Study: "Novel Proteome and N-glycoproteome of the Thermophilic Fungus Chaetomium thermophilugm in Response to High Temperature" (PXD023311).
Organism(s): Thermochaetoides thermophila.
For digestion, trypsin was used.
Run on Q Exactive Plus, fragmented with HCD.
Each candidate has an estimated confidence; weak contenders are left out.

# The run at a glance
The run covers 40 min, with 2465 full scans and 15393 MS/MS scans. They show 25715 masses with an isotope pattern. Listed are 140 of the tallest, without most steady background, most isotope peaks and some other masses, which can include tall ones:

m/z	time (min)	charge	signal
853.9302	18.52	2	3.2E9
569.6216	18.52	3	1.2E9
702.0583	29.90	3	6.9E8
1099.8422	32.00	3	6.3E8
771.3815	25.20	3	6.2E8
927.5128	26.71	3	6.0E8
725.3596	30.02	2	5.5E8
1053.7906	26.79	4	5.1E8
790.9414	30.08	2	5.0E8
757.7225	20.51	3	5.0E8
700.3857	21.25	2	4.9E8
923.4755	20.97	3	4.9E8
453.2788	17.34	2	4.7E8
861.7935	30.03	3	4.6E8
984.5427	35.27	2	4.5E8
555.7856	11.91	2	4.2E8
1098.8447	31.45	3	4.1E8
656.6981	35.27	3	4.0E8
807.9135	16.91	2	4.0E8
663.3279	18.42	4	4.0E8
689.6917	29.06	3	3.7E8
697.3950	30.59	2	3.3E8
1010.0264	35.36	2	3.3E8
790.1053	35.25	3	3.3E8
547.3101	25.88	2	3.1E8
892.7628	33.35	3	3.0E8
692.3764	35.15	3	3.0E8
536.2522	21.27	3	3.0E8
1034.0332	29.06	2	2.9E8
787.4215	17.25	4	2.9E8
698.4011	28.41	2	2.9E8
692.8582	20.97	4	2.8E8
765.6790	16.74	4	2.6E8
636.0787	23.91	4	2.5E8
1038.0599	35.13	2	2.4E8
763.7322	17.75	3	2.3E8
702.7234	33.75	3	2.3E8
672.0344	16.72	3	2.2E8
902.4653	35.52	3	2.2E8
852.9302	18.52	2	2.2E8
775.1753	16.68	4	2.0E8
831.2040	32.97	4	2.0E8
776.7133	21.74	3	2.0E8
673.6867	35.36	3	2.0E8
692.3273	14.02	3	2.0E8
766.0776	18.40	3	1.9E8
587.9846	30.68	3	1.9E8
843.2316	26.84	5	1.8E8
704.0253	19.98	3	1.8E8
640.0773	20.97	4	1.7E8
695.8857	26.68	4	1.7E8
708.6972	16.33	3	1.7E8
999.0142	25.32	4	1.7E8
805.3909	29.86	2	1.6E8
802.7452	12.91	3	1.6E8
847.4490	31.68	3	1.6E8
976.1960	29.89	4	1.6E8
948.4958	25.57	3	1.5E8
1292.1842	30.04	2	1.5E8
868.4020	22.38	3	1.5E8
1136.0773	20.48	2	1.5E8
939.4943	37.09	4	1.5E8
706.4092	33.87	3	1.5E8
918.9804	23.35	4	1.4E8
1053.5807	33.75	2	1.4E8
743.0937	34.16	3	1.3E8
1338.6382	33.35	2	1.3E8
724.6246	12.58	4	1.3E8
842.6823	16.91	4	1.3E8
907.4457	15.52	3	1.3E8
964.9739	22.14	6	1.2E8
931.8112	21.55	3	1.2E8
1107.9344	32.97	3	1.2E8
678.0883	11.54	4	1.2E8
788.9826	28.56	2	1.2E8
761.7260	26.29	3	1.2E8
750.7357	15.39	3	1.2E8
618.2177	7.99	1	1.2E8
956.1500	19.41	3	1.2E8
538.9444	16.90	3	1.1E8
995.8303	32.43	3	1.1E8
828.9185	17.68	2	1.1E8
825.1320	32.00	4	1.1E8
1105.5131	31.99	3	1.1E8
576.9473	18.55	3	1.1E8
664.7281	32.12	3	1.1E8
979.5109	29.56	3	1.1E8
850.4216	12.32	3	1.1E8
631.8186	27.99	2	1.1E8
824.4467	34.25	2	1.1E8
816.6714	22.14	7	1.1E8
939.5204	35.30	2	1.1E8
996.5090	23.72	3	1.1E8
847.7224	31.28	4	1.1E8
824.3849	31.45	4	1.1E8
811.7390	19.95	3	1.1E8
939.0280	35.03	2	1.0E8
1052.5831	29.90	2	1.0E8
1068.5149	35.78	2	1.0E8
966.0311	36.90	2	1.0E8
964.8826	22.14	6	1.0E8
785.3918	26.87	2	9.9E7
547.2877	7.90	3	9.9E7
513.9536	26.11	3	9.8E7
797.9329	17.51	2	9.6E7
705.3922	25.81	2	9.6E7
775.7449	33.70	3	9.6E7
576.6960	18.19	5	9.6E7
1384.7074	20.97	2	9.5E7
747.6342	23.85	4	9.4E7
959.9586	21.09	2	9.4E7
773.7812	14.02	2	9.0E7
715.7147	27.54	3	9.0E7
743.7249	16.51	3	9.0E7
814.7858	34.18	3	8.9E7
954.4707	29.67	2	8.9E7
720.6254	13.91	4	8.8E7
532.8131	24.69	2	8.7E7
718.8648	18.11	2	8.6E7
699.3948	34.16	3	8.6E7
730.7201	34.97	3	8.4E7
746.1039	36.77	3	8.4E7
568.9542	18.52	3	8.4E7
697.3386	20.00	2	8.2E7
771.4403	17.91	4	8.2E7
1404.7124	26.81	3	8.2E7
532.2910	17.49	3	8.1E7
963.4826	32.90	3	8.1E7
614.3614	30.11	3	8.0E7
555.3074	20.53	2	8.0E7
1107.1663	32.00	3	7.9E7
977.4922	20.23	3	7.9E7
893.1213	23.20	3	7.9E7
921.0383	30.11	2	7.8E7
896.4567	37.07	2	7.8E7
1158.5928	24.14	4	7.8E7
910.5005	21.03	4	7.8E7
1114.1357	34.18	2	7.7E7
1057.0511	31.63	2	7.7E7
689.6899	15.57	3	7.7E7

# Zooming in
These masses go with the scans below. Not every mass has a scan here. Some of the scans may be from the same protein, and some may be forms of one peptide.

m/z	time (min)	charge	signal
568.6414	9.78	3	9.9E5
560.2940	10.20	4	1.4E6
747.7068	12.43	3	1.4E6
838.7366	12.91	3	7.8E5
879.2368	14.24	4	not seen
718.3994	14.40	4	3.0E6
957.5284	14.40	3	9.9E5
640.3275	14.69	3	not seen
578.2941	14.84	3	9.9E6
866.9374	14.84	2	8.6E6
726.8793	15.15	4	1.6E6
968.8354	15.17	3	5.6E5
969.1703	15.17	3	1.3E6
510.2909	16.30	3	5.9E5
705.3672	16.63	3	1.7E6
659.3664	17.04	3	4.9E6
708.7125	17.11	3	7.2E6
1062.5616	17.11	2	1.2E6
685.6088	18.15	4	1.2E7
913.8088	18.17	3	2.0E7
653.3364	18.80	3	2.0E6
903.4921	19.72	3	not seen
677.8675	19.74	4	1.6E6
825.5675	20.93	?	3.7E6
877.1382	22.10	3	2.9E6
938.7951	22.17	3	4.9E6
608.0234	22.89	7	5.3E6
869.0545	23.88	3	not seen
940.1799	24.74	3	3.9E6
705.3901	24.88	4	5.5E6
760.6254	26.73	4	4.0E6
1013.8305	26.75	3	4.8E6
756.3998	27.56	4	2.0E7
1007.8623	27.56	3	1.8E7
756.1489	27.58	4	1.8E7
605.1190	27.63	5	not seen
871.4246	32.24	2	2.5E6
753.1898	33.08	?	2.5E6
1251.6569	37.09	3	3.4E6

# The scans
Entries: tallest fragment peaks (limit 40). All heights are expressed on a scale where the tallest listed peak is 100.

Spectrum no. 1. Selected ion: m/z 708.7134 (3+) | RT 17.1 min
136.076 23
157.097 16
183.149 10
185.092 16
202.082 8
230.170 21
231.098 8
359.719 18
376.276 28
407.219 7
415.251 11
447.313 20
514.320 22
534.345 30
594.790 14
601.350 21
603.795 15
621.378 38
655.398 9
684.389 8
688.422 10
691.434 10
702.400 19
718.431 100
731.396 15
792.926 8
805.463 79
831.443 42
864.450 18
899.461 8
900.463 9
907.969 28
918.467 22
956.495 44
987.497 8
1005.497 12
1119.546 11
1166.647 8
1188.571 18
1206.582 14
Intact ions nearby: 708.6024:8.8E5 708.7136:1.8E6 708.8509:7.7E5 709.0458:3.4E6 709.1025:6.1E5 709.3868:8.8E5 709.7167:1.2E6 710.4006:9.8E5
Peptide call: (+229.16)-GQVSTESSNSISPSSAK(+229.16) (almost certain)
Fragment ions:
y1: 376.28
y2: 447.31
y3: 534.35
y4: 621.38
y5: 718.43
y5²⁺: 359.72
y6: 805.46
b2: 415.25
b3: 514.32
b4: 601.35
b5: 702.40
b6: 831.44
b7: 918.47
b8: 1005.50
b9: 1119.55
b10: 1206.58
b5-H2O: 684.39
b7-H2O: 900.46
b8-H2O: 987.50
b10-H2O: 1188.57
internal-SP-CO: 157.10
internal-SP: 185.09
internal-SN: 202.08
internal-TE: 231.10
whole tag: 230.17

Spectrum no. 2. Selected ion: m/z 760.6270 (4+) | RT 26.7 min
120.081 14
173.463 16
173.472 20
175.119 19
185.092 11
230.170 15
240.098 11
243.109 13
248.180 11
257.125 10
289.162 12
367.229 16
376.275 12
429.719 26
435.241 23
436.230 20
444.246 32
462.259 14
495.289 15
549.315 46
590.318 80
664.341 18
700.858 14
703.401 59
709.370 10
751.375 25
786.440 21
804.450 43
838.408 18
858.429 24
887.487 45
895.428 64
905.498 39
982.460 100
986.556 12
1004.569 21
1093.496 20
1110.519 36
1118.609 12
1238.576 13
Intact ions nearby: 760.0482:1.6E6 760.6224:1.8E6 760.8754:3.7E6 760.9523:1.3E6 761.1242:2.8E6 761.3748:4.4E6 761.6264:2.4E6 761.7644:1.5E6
Peptide call: (+229.16)-MTQLTTVNNQGAANQQQSGSSDLFNR (almost certain)
Fragment ions:
y1: 175.12
y2: 289.16
y3: 436.23
y4: 549.32
y5: 664.34
y6: 751.38
y7: 838.41
y8: 895.43
y9: 982.46
y10: 1110.52
y11: 1238.58
b2: 462.26
b3: 590.32
b4: 703.40
b5: 804.45
b6: 905.50
b7: 1004.57
b8: 1118.61
y10-NH3: 1093.50
b2-H2O: 444.25
b5-H2O: 786.44
b6-H2O: 887.49
b7-H2O: 986.56
internal-NQ: 243.11
internal-QQ: 257.13
F immonium: 120.08
whole tag: 230.17

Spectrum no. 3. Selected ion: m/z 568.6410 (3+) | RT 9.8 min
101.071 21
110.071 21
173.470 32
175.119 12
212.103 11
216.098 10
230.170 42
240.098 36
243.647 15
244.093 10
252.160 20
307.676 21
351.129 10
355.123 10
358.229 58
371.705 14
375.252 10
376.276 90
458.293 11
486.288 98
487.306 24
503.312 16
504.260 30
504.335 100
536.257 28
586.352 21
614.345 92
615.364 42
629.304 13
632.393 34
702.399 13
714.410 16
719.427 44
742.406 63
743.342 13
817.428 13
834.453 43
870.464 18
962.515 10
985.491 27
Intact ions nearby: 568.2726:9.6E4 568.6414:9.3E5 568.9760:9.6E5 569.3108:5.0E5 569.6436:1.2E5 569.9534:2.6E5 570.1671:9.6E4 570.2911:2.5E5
Peptide call: (+229.16)-QQQQQDSQQK(+229.16) (almost certain)
Fragment ions:
y1: 376.28
y2: 504.34
y3: 632.39
y4: 719.43
y5: 834.45
y6: 962.52
b1: 358.23
b2: 486.29
b3: 614.35
b4: 742.41
b5: 870.46
b6: 985.49
y2-NH3: 487.31
y3-NH3: 615.36
y4-NH3: 702.40
y5-NH3: 817.43
a2: 458.29
a3: 586.35
a4: 714.41
internal-SQ: 216.10
internal-QD: 244.09
Q immonium: 101.07
whole tag: 230.17

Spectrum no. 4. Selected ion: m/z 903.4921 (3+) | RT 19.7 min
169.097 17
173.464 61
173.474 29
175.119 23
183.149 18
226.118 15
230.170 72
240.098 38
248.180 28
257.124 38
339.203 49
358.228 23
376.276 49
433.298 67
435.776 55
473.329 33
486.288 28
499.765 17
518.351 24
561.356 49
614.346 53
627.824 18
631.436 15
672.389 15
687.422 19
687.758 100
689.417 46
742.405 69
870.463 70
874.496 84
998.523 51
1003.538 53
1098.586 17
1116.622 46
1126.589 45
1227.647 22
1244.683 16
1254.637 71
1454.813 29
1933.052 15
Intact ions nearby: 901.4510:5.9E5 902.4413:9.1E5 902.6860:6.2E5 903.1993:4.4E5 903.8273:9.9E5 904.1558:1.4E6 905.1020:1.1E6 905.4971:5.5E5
Peptide call: (+229.16)-QQQQQQQQPLQLEGQQQGK(+229.16) (almost certain)
Fragment ions:
y1: 376.28
y2: 433.30
y3: 561.36
y4: 689.42
y6: 874.50
y7: 1003.54
y8: 1116.62
y9: 1244.68
y11: 1454.81
b1: 358.23
b2: 486.29
b3: 614.35
b4: 742.41
b5: 870.46
b6: 998.52
b7: 1126.59
b8: 1254.64
y4-NH3: 672.39
y9-NH3: 1227.65
a7: 1098.59
internal-QP: 226.12
internal-QQ: 257.12
internal-QPL: 339.20
whole tag: 230.17

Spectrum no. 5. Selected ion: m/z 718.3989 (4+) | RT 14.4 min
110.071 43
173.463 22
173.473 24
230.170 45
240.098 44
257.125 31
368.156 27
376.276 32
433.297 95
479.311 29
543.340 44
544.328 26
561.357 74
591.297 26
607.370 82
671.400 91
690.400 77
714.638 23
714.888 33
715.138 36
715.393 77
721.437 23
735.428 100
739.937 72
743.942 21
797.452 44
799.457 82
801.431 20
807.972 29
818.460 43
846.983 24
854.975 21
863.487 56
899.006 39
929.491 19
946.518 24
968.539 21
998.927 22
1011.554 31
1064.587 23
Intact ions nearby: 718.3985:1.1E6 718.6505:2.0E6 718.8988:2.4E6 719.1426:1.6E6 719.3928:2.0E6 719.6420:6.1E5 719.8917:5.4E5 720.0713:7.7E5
Peptide call: (+229.16)-K(+229.16)LEQQQQQQQAQQQEQGK(+229.16) (almost certain)
Fragment ions:
y1: 376.28
y2: 433.30
y3: 561.36
y4: 690.40
y5: 818.46
y6: 946.52
b4²⁺: 479.31
b5²⁺: 543.34
b6²⁺: 607.37
b7²⁺: 671.40
b8²⁺: 735.43
b9²⁺: 799.46
b10²⁺: 863.49
b11²⁺: 899.01
y3-NH3: 544.33
y5-NH3: 801.43
y6-NH3: 929.49
b10-NH3²⁺: 854.98
internal-QQ: 257.13
whole tag: 230.17

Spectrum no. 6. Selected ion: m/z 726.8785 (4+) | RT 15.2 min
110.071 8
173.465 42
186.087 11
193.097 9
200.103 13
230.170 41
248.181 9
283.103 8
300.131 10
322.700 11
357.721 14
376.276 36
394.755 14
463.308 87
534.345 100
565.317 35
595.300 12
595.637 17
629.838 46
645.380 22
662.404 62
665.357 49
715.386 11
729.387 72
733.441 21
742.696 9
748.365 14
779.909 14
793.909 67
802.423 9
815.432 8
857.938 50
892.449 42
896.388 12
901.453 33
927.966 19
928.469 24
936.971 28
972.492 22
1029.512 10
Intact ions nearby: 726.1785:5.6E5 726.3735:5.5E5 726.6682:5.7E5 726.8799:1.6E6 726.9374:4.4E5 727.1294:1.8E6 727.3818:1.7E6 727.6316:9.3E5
Peptide call: (+229.16)-SNK(+229.16)PEDEAQEQSAANNAQASK(+229.16) (almost certain)
Fragment ions:
y1: 376.28
y2: 463.31
y3: 534.35
y4: 662.40
y5: 733.44
b3²⁺: 394.76
b6²⁺: 565.32
b7²⁺: 629.84
b8²⁺: 665.36
b9²⁺: 729.39
b10²⁺: 793.91
b11²⁺: 857.94
b12²⁺: 901.45
b13²⁺: 936.97
b14²⁺: 972.49
b15²⁺: 1029.51
y4-NH3: 645.38
y4-H2O²⁺: 322.70
b12-H2O²⁺: 892.45
b13-H2O²⁺: 927.97
internal-AN: 186.09
internal-AQ: 200.10
internal-ANN: 300.13
whole tag: 230.17
b13-H2O²⁺ isotope: 928.47

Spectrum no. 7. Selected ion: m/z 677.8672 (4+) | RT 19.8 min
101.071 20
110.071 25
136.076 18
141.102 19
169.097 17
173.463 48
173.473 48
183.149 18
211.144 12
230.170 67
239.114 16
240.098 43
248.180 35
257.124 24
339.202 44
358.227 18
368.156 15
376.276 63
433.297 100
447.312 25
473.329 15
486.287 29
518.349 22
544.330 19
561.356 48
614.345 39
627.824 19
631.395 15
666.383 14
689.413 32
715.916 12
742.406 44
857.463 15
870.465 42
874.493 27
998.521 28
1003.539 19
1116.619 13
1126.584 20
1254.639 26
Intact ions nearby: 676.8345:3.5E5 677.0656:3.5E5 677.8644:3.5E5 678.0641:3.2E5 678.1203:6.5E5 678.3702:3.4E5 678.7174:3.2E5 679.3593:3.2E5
Same neutral mass as scan 4, at another charge and at about the same time. The peaks in common include that scan's b8, y1, y2, y3, y4, y6, y7 and y8.
Peptide call: (+229.16)-QQQQQQQQPLQLEGQQQGK(+229.16) (almost certain)
Fragment ions:
y1: 376.28
y2: 433.30
y3: 561.36
y4: 689.41
y6: 874.49
y7: 1003.54
y8: 1116.62
b1: 358.23
b2: 486.29
b3: 614.35
b4: 742.41
b5: 870.47
b6: 998.52
b7: 1126.58
b8: 1254.64
y3-NH3: 544.33
y6-NH3: 857.46
internal-PL-CO: 183.15
internal-PL: 211.14
internal-QQ: 257.12
internal-QPL: 339.20
Q immonium: 101.07
whole tag: 230.17

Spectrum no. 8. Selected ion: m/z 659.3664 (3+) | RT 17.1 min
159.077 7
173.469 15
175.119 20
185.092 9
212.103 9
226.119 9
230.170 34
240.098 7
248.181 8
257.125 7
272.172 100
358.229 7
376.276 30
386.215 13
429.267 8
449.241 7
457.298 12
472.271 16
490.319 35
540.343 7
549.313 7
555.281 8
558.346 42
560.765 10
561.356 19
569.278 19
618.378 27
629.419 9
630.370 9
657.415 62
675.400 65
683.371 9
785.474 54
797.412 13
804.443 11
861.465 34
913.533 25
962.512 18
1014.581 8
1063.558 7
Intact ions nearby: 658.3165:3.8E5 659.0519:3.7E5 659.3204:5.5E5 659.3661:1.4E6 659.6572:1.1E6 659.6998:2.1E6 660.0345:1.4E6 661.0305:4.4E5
Peptide call: (+229.16)-VQTVQQTTGEGGANK(+229.16) (almost certain)
Fragment ions:
y1: 376.28
y2: 490.32
y3: 561.36
y4: 618.38
y5: 675.40
y6: 804.44
y7: 861.47
y8: 962.51
y9: 1063.56
b2: 457.30
b3: 558.35
b4: 657.42
b5: 785.47
b6: 913.53
b7: 1014.58
a4: 629.42
internal-TG: 159.08
internal-QQ: 257.13
whole tag: 230.17

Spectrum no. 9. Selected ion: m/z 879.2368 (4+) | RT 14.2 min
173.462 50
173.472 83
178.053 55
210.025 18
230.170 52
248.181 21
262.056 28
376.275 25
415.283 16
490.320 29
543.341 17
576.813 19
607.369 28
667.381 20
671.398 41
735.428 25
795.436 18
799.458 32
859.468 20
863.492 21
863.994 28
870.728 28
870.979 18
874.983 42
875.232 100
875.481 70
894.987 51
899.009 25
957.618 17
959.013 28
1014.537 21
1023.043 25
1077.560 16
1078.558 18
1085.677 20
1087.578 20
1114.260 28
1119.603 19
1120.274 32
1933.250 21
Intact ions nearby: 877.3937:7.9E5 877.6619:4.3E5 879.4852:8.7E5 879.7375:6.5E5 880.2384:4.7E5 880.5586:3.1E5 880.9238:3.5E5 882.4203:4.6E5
Compared with scan 5, the neutral mass is about 643.35 Da heavier. The peaks in common include scan 5's b5²⁺, b6²⁺, b7²⁺, b8²⁺, b9²⁺, b10²⁺, b11²⁺ and y1.
Peptide call: (+229.16)-K(+229.16)LEQQQQQQQAQQQEQGK(+229.16)GDNK(+229.16) (almost certain)
Fragment ions:
y1: 376.28
y2: 490.32
y8²⁺: 667.38
y10²⁺: 795.44
y11²⁺: 859.47
y12²⁺: 894.99
y13²⁺: 959.01
y14²⁺: 1023.04
b3²⁺: 415.28
b4: 957.62
b5: 1085.68
b5²⁺: 543.34
b6²⁺: 607.37
b7²⁺: 671.40
b8²⁺: 735.43
b9²⁺: 799.46
b10²⁺: 863.49
b11²⁺: 899.01
y14-NH3²⁺: 1014.54
y15-NH3²⁺: 1078.56
precursor-NH3⁴⁺: 874.98
whole tag: 230.17
b10²⁺ isotope: 863.99
precursor-NH3⁴⁺ isotope: 875.23
precursor-NH3⁴⁺ 2nd isotope: 875.48

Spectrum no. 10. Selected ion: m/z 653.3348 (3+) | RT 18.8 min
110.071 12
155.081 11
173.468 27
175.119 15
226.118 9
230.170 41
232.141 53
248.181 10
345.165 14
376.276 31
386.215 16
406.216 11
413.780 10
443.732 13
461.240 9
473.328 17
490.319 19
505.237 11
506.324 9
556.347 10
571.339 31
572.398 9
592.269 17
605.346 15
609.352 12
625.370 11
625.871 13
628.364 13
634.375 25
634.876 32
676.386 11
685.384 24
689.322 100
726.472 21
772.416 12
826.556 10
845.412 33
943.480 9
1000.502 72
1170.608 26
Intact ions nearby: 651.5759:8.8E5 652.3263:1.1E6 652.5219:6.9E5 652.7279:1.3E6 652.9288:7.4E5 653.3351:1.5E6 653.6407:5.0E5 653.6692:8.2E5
Peptide call: (+229.16)-QGGVGGSGGGGLGVPSGTN(+0.98)GR (almost certain)
Fragment ions:
y1: 175.12
y2: 232.14
y5: 505.24
y6: 592.27
y7: 689.32
y7²⁺: 345.17
y9: 845.41
b4: 571.34
b5: 628.36
b6: 685.38
b7: 772.42
b10: 943.48
b11: 1000.50
b13: 1170.61
whole tag: 230.17

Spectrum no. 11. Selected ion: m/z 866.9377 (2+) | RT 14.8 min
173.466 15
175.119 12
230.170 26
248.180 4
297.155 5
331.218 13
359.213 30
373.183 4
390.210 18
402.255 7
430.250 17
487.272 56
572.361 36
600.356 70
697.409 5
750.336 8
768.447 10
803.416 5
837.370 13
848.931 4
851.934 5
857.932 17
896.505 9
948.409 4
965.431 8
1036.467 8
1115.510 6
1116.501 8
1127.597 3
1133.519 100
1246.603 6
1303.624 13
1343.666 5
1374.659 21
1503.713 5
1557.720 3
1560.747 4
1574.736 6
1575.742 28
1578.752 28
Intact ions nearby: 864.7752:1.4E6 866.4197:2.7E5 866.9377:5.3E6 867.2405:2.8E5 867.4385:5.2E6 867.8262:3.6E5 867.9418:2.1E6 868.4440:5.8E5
Peptide call: (+229.16)-EAGLPAQSGSSEAGSR (almost certain)
Fragment ions:
y1: 175.12
y4: 390.21
y8: 750.34
y9: 837.37
y10: 965.43
y11: 1036.47
y12: 1133.52
y13: 1246.60
y14: 1303.62
y15: 1374.66
b1: 359.21
b2: 430.25
b3: 487.27
b4: 600.36
b5: 697.41
b6: 768.45
b7: 896.51
b10: 1127.60
b12: 1343.67
y4-NH3: 373.18
y10-NH3: 948.41
y12-H2O: 1115.51
y12-NH3: 1116.50
a1: 331.22
a2: 402.26
a4: 572.36
precursor-H2O²⁺: 857.93
internal-PAQ: 297.16
whole tag: 230.17

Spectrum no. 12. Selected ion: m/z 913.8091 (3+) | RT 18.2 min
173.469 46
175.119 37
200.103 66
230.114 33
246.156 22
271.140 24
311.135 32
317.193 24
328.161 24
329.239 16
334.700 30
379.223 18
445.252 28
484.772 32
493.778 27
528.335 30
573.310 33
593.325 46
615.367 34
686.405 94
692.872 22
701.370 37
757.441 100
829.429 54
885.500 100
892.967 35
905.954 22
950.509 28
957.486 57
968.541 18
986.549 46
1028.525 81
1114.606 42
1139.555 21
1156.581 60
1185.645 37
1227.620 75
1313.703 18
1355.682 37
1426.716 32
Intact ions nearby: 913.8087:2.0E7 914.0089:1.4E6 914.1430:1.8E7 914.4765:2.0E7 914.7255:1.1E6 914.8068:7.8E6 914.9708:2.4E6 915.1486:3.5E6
Peptide call: (+229.16)-VAQSAAQTQAQAQAQAQQQQQAAR (almost certain)
Fragment ions:
y1: 175.12
y2: 246.16
y3: 317.19
y4: 445.25
y5: 573.31
y6: 701.37
y7: 829.43
y8: 957.49
y9: 1028.53
y10: 1156.58
y11: 1227.62
y12: 1355.68
y13: 1426.72
b1: 329.24
b3: 528.34
b4: 615.37
b5: 686.41
b6: 757.44
b7: 885.50
b8: 986.55
b9: 1114.61
b10: 1185.65
b11: 1313.70
y10-NH3: 1139.56
b8-H2O: 968.54
internal-AQ: 200.10
internal-QT: 230.11
internal-AAQ: 271.14
internal-QAQ: 328.16

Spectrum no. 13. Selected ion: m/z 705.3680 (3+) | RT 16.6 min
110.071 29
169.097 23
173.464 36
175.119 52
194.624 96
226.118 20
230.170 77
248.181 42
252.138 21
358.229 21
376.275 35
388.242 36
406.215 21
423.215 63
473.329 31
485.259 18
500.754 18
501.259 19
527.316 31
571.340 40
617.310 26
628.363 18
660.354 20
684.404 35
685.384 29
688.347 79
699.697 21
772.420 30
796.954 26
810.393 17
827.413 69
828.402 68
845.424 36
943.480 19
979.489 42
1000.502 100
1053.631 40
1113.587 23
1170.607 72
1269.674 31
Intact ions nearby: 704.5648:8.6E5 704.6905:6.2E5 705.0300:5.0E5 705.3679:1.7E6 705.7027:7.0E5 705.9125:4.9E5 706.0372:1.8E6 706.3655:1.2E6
Against scan 10, this peptide measures about 156.10 Da heavier. Shared peaks include that scan's b4, b5, b6, b7, b10, b11, b13 and y1. Moved by the same mass, divided by the ion's charge: that scan's y2 to 388.24 (y3 here), y7 to 845.42 (y8 here), y7²⁺ to 423.22 (y8²⁺ here).
Peptide call: (+229.16)-QGGVGGSGGGGLGVPSGTN(+0.98)GRR (almost certain)
Fragment ions:
y1: 175.12
y3: 388.24
y3²⁺: 194.62
y4²⁺: 252.14
y8: 845.42
y8²⁺: 423.22
y10²⁺: 501.26
b1: 358.23
b4: 571.34
b5: 628.36
b6: 685.38
b7: 772.42
b10: 943.48
b11: 1000.50
b12: 1113.59
b13: 1170.61
b14: 1269.67
y4-H2O: 485.26
y8-H2O: 827.41
y8-NH3: 828.40
precursor-NH3³⁺: 699.70
whole tag: 230.17

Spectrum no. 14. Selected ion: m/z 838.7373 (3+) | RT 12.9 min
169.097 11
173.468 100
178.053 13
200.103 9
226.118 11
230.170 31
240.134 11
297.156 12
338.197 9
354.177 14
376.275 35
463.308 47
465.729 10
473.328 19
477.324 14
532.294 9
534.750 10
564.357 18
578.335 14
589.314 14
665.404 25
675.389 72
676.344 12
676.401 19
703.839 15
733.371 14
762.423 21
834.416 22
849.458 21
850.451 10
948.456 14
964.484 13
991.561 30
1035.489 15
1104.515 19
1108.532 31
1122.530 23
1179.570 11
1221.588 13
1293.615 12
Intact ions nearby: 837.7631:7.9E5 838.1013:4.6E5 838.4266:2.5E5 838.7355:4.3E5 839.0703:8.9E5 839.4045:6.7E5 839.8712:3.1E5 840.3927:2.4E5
Peptide call: (+229.16)-NSTGSGTNSSVNAGSDSSPDSK(+229.16) (almost certain)
Fragment ions:
y1: 376.28
y2: 463.31
y3: 578.34
y4: 675.39
y4²⁺: 338.20
y5: 762.42
y6: 849.46
y7: 964.48
y9: 1108.53
y10: 1179.57
y11: 1293.62
b3: 532.29
b4: 589.31
b5: 676.34
b6: 733.37
b7: 834.42
b8: 948.46
b9: 1035.49
b10: 1122.53
b11: 1221.59
b10-H2O: 1104.52
whole tag: 230.17

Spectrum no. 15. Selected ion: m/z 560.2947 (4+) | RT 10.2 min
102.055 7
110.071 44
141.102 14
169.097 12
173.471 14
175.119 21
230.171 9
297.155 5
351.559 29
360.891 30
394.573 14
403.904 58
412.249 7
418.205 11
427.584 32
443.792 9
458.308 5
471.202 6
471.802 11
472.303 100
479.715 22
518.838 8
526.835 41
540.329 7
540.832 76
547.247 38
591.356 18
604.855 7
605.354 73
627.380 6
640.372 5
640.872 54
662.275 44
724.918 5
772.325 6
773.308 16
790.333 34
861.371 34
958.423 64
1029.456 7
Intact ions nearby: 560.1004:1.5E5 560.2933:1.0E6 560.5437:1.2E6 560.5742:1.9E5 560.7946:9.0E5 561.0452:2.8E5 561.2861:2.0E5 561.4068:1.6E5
Peptide call: (+229.16)-TK(+229.16)PTGHEAPAQN(+0.98)EQDR (almost certain)
Fragment ions:
y1: 175.12
y3: 418.21
y4: 547.25
y5: 662.28
y6: 790.33
y7: 861.37
y8: 958.42
y8²⁺: 479.72
y9: 1029.46
b4²⁺: 443.79
b5²⁺: 472.30
b6²⁺: 540.83
b6³⁺: 360.89
b7²⁺: 605.35
b7³⁺: 403.90
b8²⁺: 640.87
b8³⁺: 427.58
b10²⁺: 724.92
y6-H2O: 772.33
y6-NH3: 773.31
y8-NH3²⁺: 471.20
internal-AP-CO: 141.10
internal-AP: 169.10
internal-PAQ: 297.16
E immonium: 102.06
H immonium: 110.07
whole tag: 230.17

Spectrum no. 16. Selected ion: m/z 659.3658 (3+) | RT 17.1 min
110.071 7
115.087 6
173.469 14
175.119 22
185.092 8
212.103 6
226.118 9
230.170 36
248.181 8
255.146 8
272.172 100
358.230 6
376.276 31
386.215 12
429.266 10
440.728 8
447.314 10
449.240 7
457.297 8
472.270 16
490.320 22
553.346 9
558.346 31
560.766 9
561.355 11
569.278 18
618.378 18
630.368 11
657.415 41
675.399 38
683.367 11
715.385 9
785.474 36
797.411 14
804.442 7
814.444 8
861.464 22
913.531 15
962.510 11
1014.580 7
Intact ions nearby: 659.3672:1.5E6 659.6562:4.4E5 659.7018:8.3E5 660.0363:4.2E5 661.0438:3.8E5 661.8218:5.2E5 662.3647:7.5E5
The same precursor as scan 8 and at about the same time. The peaks in common include scan 8's y1, y2, y3, y4, y5, y6, y7 and y8.
Peptide call: (+229.16)-VQTVQQTTGEGGANK(+229.16) (almost certain)
Fragment ions:
y1: 376.28
y2: 490.32
y3: 561.36
y4: 618.38
y5: 675.40
y6: 804.44
y7: 861.46
y8: 962.51
b2: 457.30
b3: 558.35
b4: 657.42
b5: 785.47
b6: 913.53
b7: 1014.58
whole tag: 230.17

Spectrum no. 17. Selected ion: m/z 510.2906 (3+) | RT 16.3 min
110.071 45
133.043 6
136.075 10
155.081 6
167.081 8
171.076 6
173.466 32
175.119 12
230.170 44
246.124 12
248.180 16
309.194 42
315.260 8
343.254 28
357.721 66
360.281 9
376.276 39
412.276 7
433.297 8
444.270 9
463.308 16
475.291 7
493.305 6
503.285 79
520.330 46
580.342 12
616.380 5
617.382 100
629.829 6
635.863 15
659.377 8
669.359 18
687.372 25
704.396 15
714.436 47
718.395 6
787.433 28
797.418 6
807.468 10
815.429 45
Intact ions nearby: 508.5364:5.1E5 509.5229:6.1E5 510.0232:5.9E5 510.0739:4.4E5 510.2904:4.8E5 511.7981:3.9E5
Peptide call: (+229.16)-IC(+57.02)PSQPPGSK(+229.16) (almost certain)
Fragment ions:
y1: 376.28
y2: 463.31
y3: 520.33
y4: 617.38
y4²⁺: 309.19
y5: 714.44
y5²⁺: 357.72
b1: 343.25
b2: 503.29
b4: 687.37
b5: 815.43
b4-H2O: 669.36
b5-H2O: 797.42
a1: 315.26
a2: 475.29
a4: 659.38
a5: 787.43
internal-PG: 155.08
C(cam) immonium: 133.04
whole tag: 230.17

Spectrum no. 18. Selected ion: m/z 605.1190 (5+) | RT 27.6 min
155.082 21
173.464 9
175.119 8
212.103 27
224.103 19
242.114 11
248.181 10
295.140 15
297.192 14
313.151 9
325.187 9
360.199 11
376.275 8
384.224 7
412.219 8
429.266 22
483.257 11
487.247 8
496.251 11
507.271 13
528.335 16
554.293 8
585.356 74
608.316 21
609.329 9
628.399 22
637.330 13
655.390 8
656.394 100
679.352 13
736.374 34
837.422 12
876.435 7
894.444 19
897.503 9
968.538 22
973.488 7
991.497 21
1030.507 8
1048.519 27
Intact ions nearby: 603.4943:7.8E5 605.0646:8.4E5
Peptide call: (+229.16)-AGAVGAPGSAPGGLPGSGLAAQGPGTGATFGQR (almost certain)
Fragment ions:
y1: 175.12
y3: 360.20
y4: 507.27
y5: 608.32
y6: 679.35
y7: 736.37
y8: 837.42
y9: 894.44
y10: 991.50
y10²⁺: 496.25
y11: 1048.52
b3: 429.27
b4: 528.34
b5: 585.36
b6: 656.39
b9: 897.50
b10: 968.54
y9-H2O: 876.44
y10-H2O: 973.49
y10-H2O²⁺: 487.25
y11-H2O: 1030.51
a6: 628.40
internal-PG: 155.08
internal-PGG: 212.10
internal-PGS-H2O: 224.10
internal-PGS: 242.11
internal-APGS: 313.15
internal-VGAP: 325.19
internal-LAAQ: 384.22
internal-PGSGL: 412.22
internal-PGSGLA: 483.26

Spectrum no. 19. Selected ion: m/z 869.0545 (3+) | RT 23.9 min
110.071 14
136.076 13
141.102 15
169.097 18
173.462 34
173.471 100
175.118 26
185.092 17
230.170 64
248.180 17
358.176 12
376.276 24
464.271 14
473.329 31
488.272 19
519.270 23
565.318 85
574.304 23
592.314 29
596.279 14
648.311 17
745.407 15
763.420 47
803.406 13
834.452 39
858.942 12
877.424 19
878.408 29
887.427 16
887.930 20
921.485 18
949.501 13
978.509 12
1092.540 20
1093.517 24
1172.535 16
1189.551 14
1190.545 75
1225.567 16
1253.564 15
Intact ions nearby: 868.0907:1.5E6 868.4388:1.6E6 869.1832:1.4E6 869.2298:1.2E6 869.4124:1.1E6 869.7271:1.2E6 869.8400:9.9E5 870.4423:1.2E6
Peptide call: no confident match

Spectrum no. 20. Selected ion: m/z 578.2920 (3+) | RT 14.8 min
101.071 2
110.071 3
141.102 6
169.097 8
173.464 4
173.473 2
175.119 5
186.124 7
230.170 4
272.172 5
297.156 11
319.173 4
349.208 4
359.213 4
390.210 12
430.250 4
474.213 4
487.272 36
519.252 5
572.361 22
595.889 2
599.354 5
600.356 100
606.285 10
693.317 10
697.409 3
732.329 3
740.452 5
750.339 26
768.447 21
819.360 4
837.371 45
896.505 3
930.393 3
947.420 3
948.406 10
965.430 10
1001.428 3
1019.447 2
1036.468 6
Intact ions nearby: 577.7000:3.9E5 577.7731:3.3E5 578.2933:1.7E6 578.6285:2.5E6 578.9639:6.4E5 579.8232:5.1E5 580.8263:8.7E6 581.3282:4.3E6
The same neutral mass as scan 11, at another charge and at about the same time. Shared peaks include that scan's b6, b7, y1, y4, y8, y9, y10 and y11.
Peptide call: (+229.16)-EAGLPAQSGSSEAGSR (almost certain)
Fragment ions:
y1: 175.12
y3: 319.17
y4: 390.21
y5: 519.25
y6: 606.29
y7: 693.32
y8: 750.34
y9: 837.37
y10: 965.43
y11: 1036.47
b1: 359.21
b2: 430.25
b3: 487.27
b4: 600.36
b5: 697.41
b6: 768.45
b7: 896.51
y8-H2O: 732.33
y9-H2O: 819.36
y10-H2O: 947.42
y10-NH3: 948.41
y10-H2O²⁺: 474.21
y11-NH3: 1019.45
a4: 572.36
a6: 740.45
internal-PA-CO: 141.10
internal-PA: 169.10
internal-PAQ: 297.16
Q immonium: 101.07
whole tag: 230.17

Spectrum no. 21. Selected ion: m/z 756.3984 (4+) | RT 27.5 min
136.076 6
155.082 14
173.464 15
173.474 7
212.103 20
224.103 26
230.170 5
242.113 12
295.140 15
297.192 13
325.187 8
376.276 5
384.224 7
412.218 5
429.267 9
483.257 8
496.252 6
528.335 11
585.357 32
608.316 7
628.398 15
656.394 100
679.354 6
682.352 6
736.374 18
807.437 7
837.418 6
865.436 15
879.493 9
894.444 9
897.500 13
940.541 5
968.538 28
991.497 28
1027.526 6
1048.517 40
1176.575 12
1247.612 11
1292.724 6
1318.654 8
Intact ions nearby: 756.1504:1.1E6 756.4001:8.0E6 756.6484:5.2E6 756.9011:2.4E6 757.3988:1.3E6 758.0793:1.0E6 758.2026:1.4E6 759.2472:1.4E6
Peptide call: (+229.16)-AGAVGAPGSAPGGLPGSGLAAQGPGTGATFGQR with an M+1 precursor (almost certain)
Fragment ions:
y5: 608.32
y6: 679.35
y7: 736.37
y8: 837.42
y9: 894.44
y10: 991.50
y10²⁺: 496.25
y11: 1048.52
y12: 1176.58
y13: 1247.61
y14: 1318.65
y19²⁺: 865.44
y23²⁺: 1027.53
b3: 429.27
b4: 528.34
b5: 585.36
b6: 656.39
b9: 897.50
b10: 968.54
b14: 1292.72
b9-H2O: 879.49
a6: 628.40
a10: 940.54
internal-PG: 155.08
internal-PGG: 212.10
internal-PGS-H2O: 224.10
internal-PGS: 242.11
internal-VGAP: 325.19
internal-LAAQ: 384.22
internal-PGSGL: 412.22
internal-PGSGLA: 483.26
whole tag: 230.17

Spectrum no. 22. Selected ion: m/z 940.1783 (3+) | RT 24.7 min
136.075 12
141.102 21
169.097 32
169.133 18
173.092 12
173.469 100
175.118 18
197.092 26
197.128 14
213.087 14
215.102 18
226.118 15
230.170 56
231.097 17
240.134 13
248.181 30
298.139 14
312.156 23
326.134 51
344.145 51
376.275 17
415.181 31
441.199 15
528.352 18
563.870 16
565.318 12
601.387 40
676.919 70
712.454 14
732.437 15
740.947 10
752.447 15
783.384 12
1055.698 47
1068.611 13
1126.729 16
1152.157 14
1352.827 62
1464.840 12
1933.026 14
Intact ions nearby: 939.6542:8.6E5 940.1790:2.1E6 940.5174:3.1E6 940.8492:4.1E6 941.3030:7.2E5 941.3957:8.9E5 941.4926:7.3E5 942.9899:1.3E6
Peptide call: (+42.01)-ATEATPAPVDETLQPEAPK(+229.16)PQK(+229.16) (highly likely)
Fragment ions:
y1: 376.28
y3: 601.39
y5: 1055.70
y5²⁺: 528.35
y6: 1126.73
y6²⁺: 563.87
y8: 1352.83
y8²⁺: 676.92
y9²⁺: 740.95
y17²⁺: 1152.16
b2: 215.10
b3: 344.15
b4: 415.18
y9-NH3²⁺: 732.44
b2-H2O: 197.09
b3-H2O: 326.13
internal-PA-CO: 141.10
internal-PA: 169.10
internal-PV-CO: 169.13
internal-AT: 173.09
internal-PV: 197.13
internal-TE-H2O: 213.09
internal-QP: 226.12
internal-TE: 231.10
internal-PEA: 298.14
internal-PVD: 312.16
internal-PVDE: 441.20
internal-PEAPK(+229.16): 752.45
whole tag: 230.17

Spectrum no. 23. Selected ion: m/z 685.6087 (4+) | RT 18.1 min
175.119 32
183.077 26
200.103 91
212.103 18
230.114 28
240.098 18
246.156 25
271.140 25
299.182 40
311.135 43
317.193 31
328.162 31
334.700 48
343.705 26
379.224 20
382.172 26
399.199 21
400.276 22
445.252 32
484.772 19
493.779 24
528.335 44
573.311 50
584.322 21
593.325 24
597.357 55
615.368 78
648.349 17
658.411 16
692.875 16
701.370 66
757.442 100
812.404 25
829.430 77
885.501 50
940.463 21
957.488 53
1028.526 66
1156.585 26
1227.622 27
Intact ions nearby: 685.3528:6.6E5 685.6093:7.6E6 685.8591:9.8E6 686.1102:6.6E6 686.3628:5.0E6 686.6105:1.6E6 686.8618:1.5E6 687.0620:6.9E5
The same neutral mass as scan 12, at another charge and at about the same time. The peaks in common include scan 12's y4, y5, y6, y7, y8, y9, y10 and y11.
Peptide call: (+229.16)-VAQSAAQTQAQAQAQAQQQQQAAR (almost certain)
Fragment ions:
y1: 175.12
y2: 246.16
y3: 317.19
y4: 445.25
y5: 573.31
y6: 701.37
y7: 829.43
y8: 957.49
y9: 1028.53
y10: 1156.59
y11: 1227.62
b2: 400.28
b3: 528.34
b4: 615.37
b6: 757.44
b7: 885.50
y3-H2O: 299.18
y7-NH3: 812.40
y8-NH3: 940.46
b4-H2O: 597.36
internal-AQ: 200.10
internal-QT-H2O: 212.10
internal-QT: 230.11
internal-AAQ: 271.14
internal-QAQ: 328.16
internal-QAQA: 399.20

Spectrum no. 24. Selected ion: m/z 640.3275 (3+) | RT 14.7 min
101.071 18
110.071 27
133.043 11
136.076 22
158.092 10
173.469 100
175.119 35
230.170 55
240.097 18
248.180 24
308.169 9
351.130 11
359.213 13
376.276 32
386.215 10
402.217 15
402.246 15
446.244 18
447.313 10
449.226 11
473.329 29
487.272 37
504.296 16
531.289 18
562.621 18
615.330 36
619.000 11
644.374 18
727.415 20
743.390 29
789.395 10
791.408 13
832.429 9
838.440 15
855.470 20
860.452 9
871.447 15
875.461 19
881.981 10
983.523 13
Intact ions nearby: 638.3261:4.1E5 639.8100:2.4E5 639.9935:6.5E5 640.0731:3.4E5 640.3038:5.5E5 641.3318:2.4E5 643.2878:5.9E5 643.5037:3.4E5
Peptide call: (+229.16)-EQQQQQQM(+15.99)LEVQR with an M+1 precursor (almost certain)
Fragment ions:
y1: 175.12
y3: 402.25
y4: 531.29
y5: 644.37
y6: 791.41
b1: 359.21
b2: 487.27
b3: 615.33
b4: 743.39
b5: 871.45
y1-NH3: 158.09
y6-CH4SO: 727.42
y7-CH4SO: 855.47
y8-CH4SO: 983.52
Q immonium: 101.07
whole tag: 230.17

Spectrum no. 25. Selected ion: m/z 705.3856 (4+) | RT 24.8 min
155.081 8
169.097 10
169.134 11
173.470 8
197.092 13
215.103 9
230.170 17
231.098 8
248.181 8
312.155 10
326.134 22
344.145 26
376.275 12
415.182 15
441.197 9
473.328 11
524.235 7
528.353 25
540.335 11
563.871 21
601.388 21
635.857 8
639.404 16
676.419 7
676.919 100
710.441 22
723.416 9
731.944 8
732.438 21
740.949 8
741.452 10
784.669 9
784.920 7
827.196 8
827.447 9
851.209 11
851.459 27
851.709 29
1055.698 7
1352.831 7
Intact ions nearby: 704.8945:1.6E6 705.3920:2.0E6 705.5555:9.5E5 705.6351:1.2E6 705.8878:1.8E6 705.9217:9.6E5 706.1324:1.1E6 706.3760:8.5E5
The same neutral mass as scan 22, at another charge and at about the same time. Shared peaks include scan 22's y1, y3, y5, y5²⁺, y6²⁺, y8, y8²⁺ and y9²⁺.
Peptide call: (+42.01)-ATEATPAPVDETLQPEAPK(+229.16)PQK(+229.16) (highly likely)
Fragment ions:
y1: 376.28
y3: 601.39
y5: 1055.70
y5²⁺: 528.35
y6²⁺: 563.87
y8: 1352.83
y8²⁺: 676.92
y9²⁺: 740.95
b2: 215.10
b3: 344.15
b4: 415.18
y9-H2O²⁺: 731.94
y9-NH3²⁺: 732.44
b2-H2O: 197.09
b3-H2O: 326.13
internal-PA: 169.10
internal-TE: 231.10
internal-PVD: 312.16
internal-PVDE: 441.20
whole tag: 230.17
y9²⁺ isotope: 741.45

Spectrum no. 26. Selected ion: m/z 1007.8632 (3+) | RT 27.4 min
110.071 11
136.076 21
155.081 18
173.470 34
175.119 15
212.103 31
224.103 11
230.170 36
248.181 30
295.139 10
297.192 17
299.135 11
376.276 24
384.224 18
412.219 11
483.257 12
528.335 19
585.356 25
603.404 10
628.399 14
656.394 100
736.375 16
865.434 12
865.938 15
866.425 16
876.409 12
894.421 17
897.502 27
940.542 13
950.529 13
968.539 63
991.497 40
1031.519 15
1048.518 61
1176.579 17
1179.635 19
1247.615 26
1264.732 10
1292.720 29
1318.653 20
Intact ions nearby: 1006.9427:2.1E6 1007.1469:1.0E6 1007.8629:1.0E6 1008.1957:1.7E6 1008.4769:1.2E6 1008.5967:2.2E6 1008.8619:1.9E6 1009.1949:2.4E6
Same neutral mass as scan 18, at another charge and at about the same time. Shared peaks include that scan's b5, b6, b9, b10, y1, y7, y10 and y11.
Peptide call: (+229.16)-AGAVGAPGSAPGGLPGSGLAAQGPGTGATFGQR (highly likely)
Fragment ions:
y1: 175.12
y7: 736.38
y10: 991.50
y11: 1048.52
y12: 1176.58
y13: 1247.62
y14: 1318.65
y19²⁺: 865.43
b4: 528.34
b5: 585.36
b6: 656.39
b9: 897.50
b10: 968.54
b13: 1179.64
b14: 1292.72
b10-H2O: 950.53
a6: 628.40
a10: 940.54
internal-PG: 155.08
internal-PGG: 212.10
internal-PGSG: 299.14
internal-LAAQ: 384.22
internal-PGSGL: 412.22
internal-PGSGLA: 483.26
whole tag: 230.17
y19²⁺ isotope: 865.94

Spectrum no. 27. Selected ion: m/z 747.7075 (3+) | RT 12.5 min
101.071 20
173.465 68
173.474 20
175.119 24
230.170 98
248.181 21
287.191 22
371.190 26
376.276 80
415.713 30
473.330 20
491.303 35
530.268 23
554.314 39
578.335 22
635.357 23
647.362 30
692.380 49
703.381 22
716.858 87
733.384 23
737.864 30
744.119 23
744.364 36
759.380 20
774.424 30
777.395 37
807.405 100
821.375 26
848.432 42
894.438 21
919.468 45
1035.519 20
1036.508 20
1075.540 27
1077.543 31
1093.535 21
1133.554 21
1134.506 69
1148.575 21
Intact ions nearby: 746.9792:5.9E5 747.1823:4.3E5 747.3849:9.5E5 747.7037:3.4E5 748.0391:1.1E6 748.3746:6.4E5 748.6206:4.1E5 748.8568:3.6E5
Peptide call: (+229.16)-ASNTSSAATGAGTQN(+0.98)GGSDK(+229.16) (almost certain)
Fragment ions:
y1: 376.28
y2: 491.30
y3: 578.34
y4: 635.36
y5: 692.38
y6: 807.41
y8: 1036.51
y9: 1093.54
b6: 777.40
b7: 848.43
b8: 919.47
b10: 1077.54
b11: 1148.58
b6-H2O: 759.38
Q immonium: 101.07
whole tag: 230.17

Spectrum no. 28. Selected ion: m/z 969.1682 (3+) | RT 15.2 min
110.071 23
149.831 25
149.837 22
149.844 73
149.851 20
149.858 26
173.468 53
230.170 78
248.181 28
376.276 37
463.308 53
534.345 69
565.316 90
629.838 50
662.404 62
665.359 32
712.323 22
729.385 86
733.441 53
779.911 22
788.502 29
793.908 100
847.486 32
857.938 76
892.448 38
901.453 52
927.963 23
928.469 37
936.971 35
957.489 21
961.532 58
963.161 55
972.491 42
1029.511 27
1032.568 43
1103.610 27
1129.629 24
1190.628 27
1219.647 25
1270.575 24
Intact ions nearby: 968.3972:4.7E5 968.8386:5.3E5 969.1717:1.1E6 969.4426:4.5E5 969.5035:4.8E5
Peptide call: (+229.16)-SNK(+229.16)PEDEAQEQSAANNAQASK(+229.16) with an M+1 precursor (almost certain)
Fragment ions:
y1: 376.28
y2: 463.31
y3: 534.35
y4: 662.40
y5: 733.44
y6: 847.49
y7: 961.53
y8: 1032.57
y9: 1103.61
y10: 1190.63
b3: 788.50
b6: 1129.63
b6²⁺: 565.32
b7²⁺: 629.84
b8²⁺: 665.36
b9²⁺: 729.39
b10²⁺: 793.91
b11²⁺: 857.94
b12²⁺: 901.45
b13²⁺: 936.97
b14²⁺: 972.49
b15²⁺: 1029.51
b12-H2O²⁺: 892.45
b13-H2O²⁺: 927.96
precursor-NH3³⁺: 963.16
whole tag: 230.17
b13-H2O²⁺ isotope: 928.47

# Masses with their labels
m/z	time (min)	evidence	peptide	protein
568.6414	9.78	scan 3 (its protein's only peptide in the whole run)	(+229.16)-QQQQQDSQQK(+229.16)	MMM1 (rests on one peptide)
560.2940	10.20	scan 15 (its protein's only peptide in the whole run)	(+229.16)-TK(+229.16)PTGHEAPAQN(+0.98)EQDR	Putative pre-mRNA splicing factor (G0S0X2) (rests on one peptide)
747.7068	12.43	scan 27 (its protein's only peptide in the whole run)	(+229.16)-ASNTSSAATGAGTQN(+0.98)GGSDK(+229.16)	Fibronectin type 3 domain-containing protein (G0SF42) (rests on one peptide)
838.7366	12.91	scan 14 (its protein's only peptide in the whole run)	(+229.16)-NSTGSGTNSSVNAGSDSSPDSK(+229.16)	Uncharacterized protein (G0S5F8) (rests on one peptide)
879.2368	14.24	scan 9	(+229.16)-K(+229.16)LEQQQQQQQAQQQEQGK(+229.16)GDNK(+229.16)	SAGA complex subunit Spt7 (G0S267)
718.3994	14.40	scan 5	(+229.16)-K(+229.16)LEQQQQQQQAQQQEQGK(+229.16)	SAGA complex subunit Spt7 (G0S267)
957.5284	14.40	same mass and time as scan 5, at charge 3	(+229.16)-K(+229.16)LEQQQQQQQAQQQEQGK(+229.16)	SAGA complex subunit Spt7 (G0S267)
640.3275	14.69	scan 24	(+229.16)-EQQQQQQM(+15.99)LEVQR with an M+1 precursor	SANT domain-containing protein (G0S219)
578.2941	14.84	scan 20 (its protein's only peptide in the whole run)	(+229.16)-EAGLPAQSGSSEAGSR	Cytochrome b mRNA-processing protein 4 (G0S1Q1) (rests on one peptide)
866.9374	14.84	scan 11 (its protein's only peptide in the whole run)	(+229.16)-EAGLPAQSGSSEAGSR	Cytochrome b mRNA-processing protein 4 (G0S1Q1) (rests on one peptide)
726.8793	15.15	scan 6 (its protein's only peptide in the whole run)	(+229.16)-SNK(+229.16)PEDEAQEQSAANNAQASK(+229.16)	ATP-dependent RNA helicase (G0S1Z3) (rests on one peptide)
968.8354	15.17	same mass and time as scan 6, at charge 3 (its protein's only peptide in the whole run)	(+229.16)-SNK(+229.16)PEDEAQEQSAANNAQASK(+229.16)	ATP-dependent RNA helicase (G0S1Z3) (rests on one peptide)
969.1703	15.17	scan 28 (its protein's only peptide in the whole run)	(+229.16)-SNK(+229.16)PEDEAQEQSAANNAQASK(+229.16) with an M+1 precursor	ATP-dependent RNA helicase (G0S1Z3) (rests on one peptide)
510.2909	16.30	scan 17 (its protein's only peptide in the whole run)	(+229.16)-IC(+57.02)PSQPPGSK(+229.16)	Extracellular membrane protein CFEM domain-containing protein (G0S4J7) (rests on one peptide)
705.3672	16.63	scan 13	(+229.16)-QGGVGGSGGGGLGVPSGTN(+0.98)GRR	Uncharacterized protein (G0SGG3)
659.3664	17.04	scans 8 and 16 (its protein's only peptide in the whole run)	(+229.16)-VQTVQQTTGEGGANK(+229.16)	Putative FAD binding protein (G0S8K4) (rests on one peptide)
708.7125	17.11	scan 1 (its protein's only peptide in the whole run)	(+229.16)-GQVSTESSNSISPSSAK(+229.16)	Uncharacterized protein (G0SBS9) (rests on one peptide)
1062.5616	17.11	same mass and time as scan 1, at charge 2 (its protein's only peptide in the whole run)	(+229.16)-GQVSTESSNSISPSSAK(+229.16)	Uncharacterized protein (G0SBS9) (rests on one peptide)
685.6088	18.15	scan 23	(+229.16)-VAQSAAQTQAQAQAQAQQQQQAAR	SANT domain-containing protein (G0S219)
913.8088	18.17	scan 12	(+229.16)-VAQSAAQTQAQAQAQAQQQQQAAR	SANT domain-containing protein (G0S219)
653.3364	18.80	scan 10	(+229.16)-QGGVGGSGGGGLGVPSGTN(+0.98)GR	Uncharacterized protein (G0SGG3)
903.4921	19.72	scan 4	(+229.16)-QQQQQQQQPLQLEGQQQGK(+229.16)	a variant or close relative of SANT domain-containing protein (G0S219)
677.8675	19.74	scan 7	(+229.16)-QQQQQQQQPLQLEGQQQGK(+229.16)	a variant or close relative of SANT domain-containing protein (G0S219)
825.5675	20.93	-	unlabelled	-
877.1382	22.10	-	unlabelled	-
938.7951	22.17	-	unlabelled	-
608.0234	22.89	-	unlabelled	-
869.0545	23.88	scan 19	unlabelled	-
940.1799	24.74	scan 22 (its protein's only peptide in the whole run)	(+42.01)-ATEATPAPVDETLQPEAPK(+229.16)PQK(+229.16)	Tryptophan--tRNA ligase, cytoplasmic (G0SFE5) (rests on one peptide)
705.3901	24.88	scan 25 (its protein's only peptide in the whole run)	(+42.01)-ATEATPAPVDETLQPEAPK(+229.16)PQK(+229.16)	Tryptophan--tRNA ligase, cytoplasmic (G0SFE5) (rests on one peptide)
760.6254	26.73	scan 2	(+229.16)-MTQLTTVNNQGAANQQQSGSSDLFNR	Uncharacterized protein (G0SE67)
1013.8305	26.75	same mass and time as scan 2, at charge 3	(+229.16)-MTQLTTVNNQGAANQQQSGSSDLFNR	Uncharacterized protein (G0SE67)
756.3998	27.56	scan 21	(+229.16)-AGAVGAPGSAPGGLPGSGLAAQGPGTGATFGQR with an M+1 precursor	Uncharacterized protein (G0SE67)
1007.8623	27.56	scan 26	(+229.16)-AGAVGAPGSAPGGLPGSGLAAQGPGTGATFGQR	Uncharacterized protein (G0SE67)
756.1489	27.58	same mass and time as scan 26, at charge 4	(+229.16)-AGAVGAPGSAPGGLPGSGLAAQGPGTGATFGQR	Uncharacterized protein (G0SE67)
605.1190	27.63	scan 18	(+229.16)-AGAVGAPGSAPGGLPGSGLAAQGPGTGATFGQR	Uncharacterized protein (G0SE67)
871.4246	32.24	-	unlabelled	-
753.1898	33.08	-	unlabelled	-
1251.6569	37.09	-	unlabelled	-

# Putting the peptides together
- Scans 2, 18, 21 and 26: 2 peptides of Uncharacterized protein (CTHT_0062650, G0SE67, Chaetomium thermophilum). These scans cover residues 503-528 and 619-651 of its 716 residues.
- Scans 4, 7, 12, 23 and 24: 3 peptides of SANT domain-containing protein (CTHT_0015680, G0S219, Chaetomium thermophilum) or of its close relatives.
- Scans 5 and 9: 2 peptides of SAGA complex subunit Spt7 (CTHT_0016160, G0S267, Chaetomium thermophilum). These scans cover residues 1069-1090 of its 1196 residues.
- Scans 10 and 13: 2 peptides of Uncharacterized protein (CTHT_0066230, G0SGG3, Chaetomium thermophilum). These scans cover residues 147-168 of its 415 residues.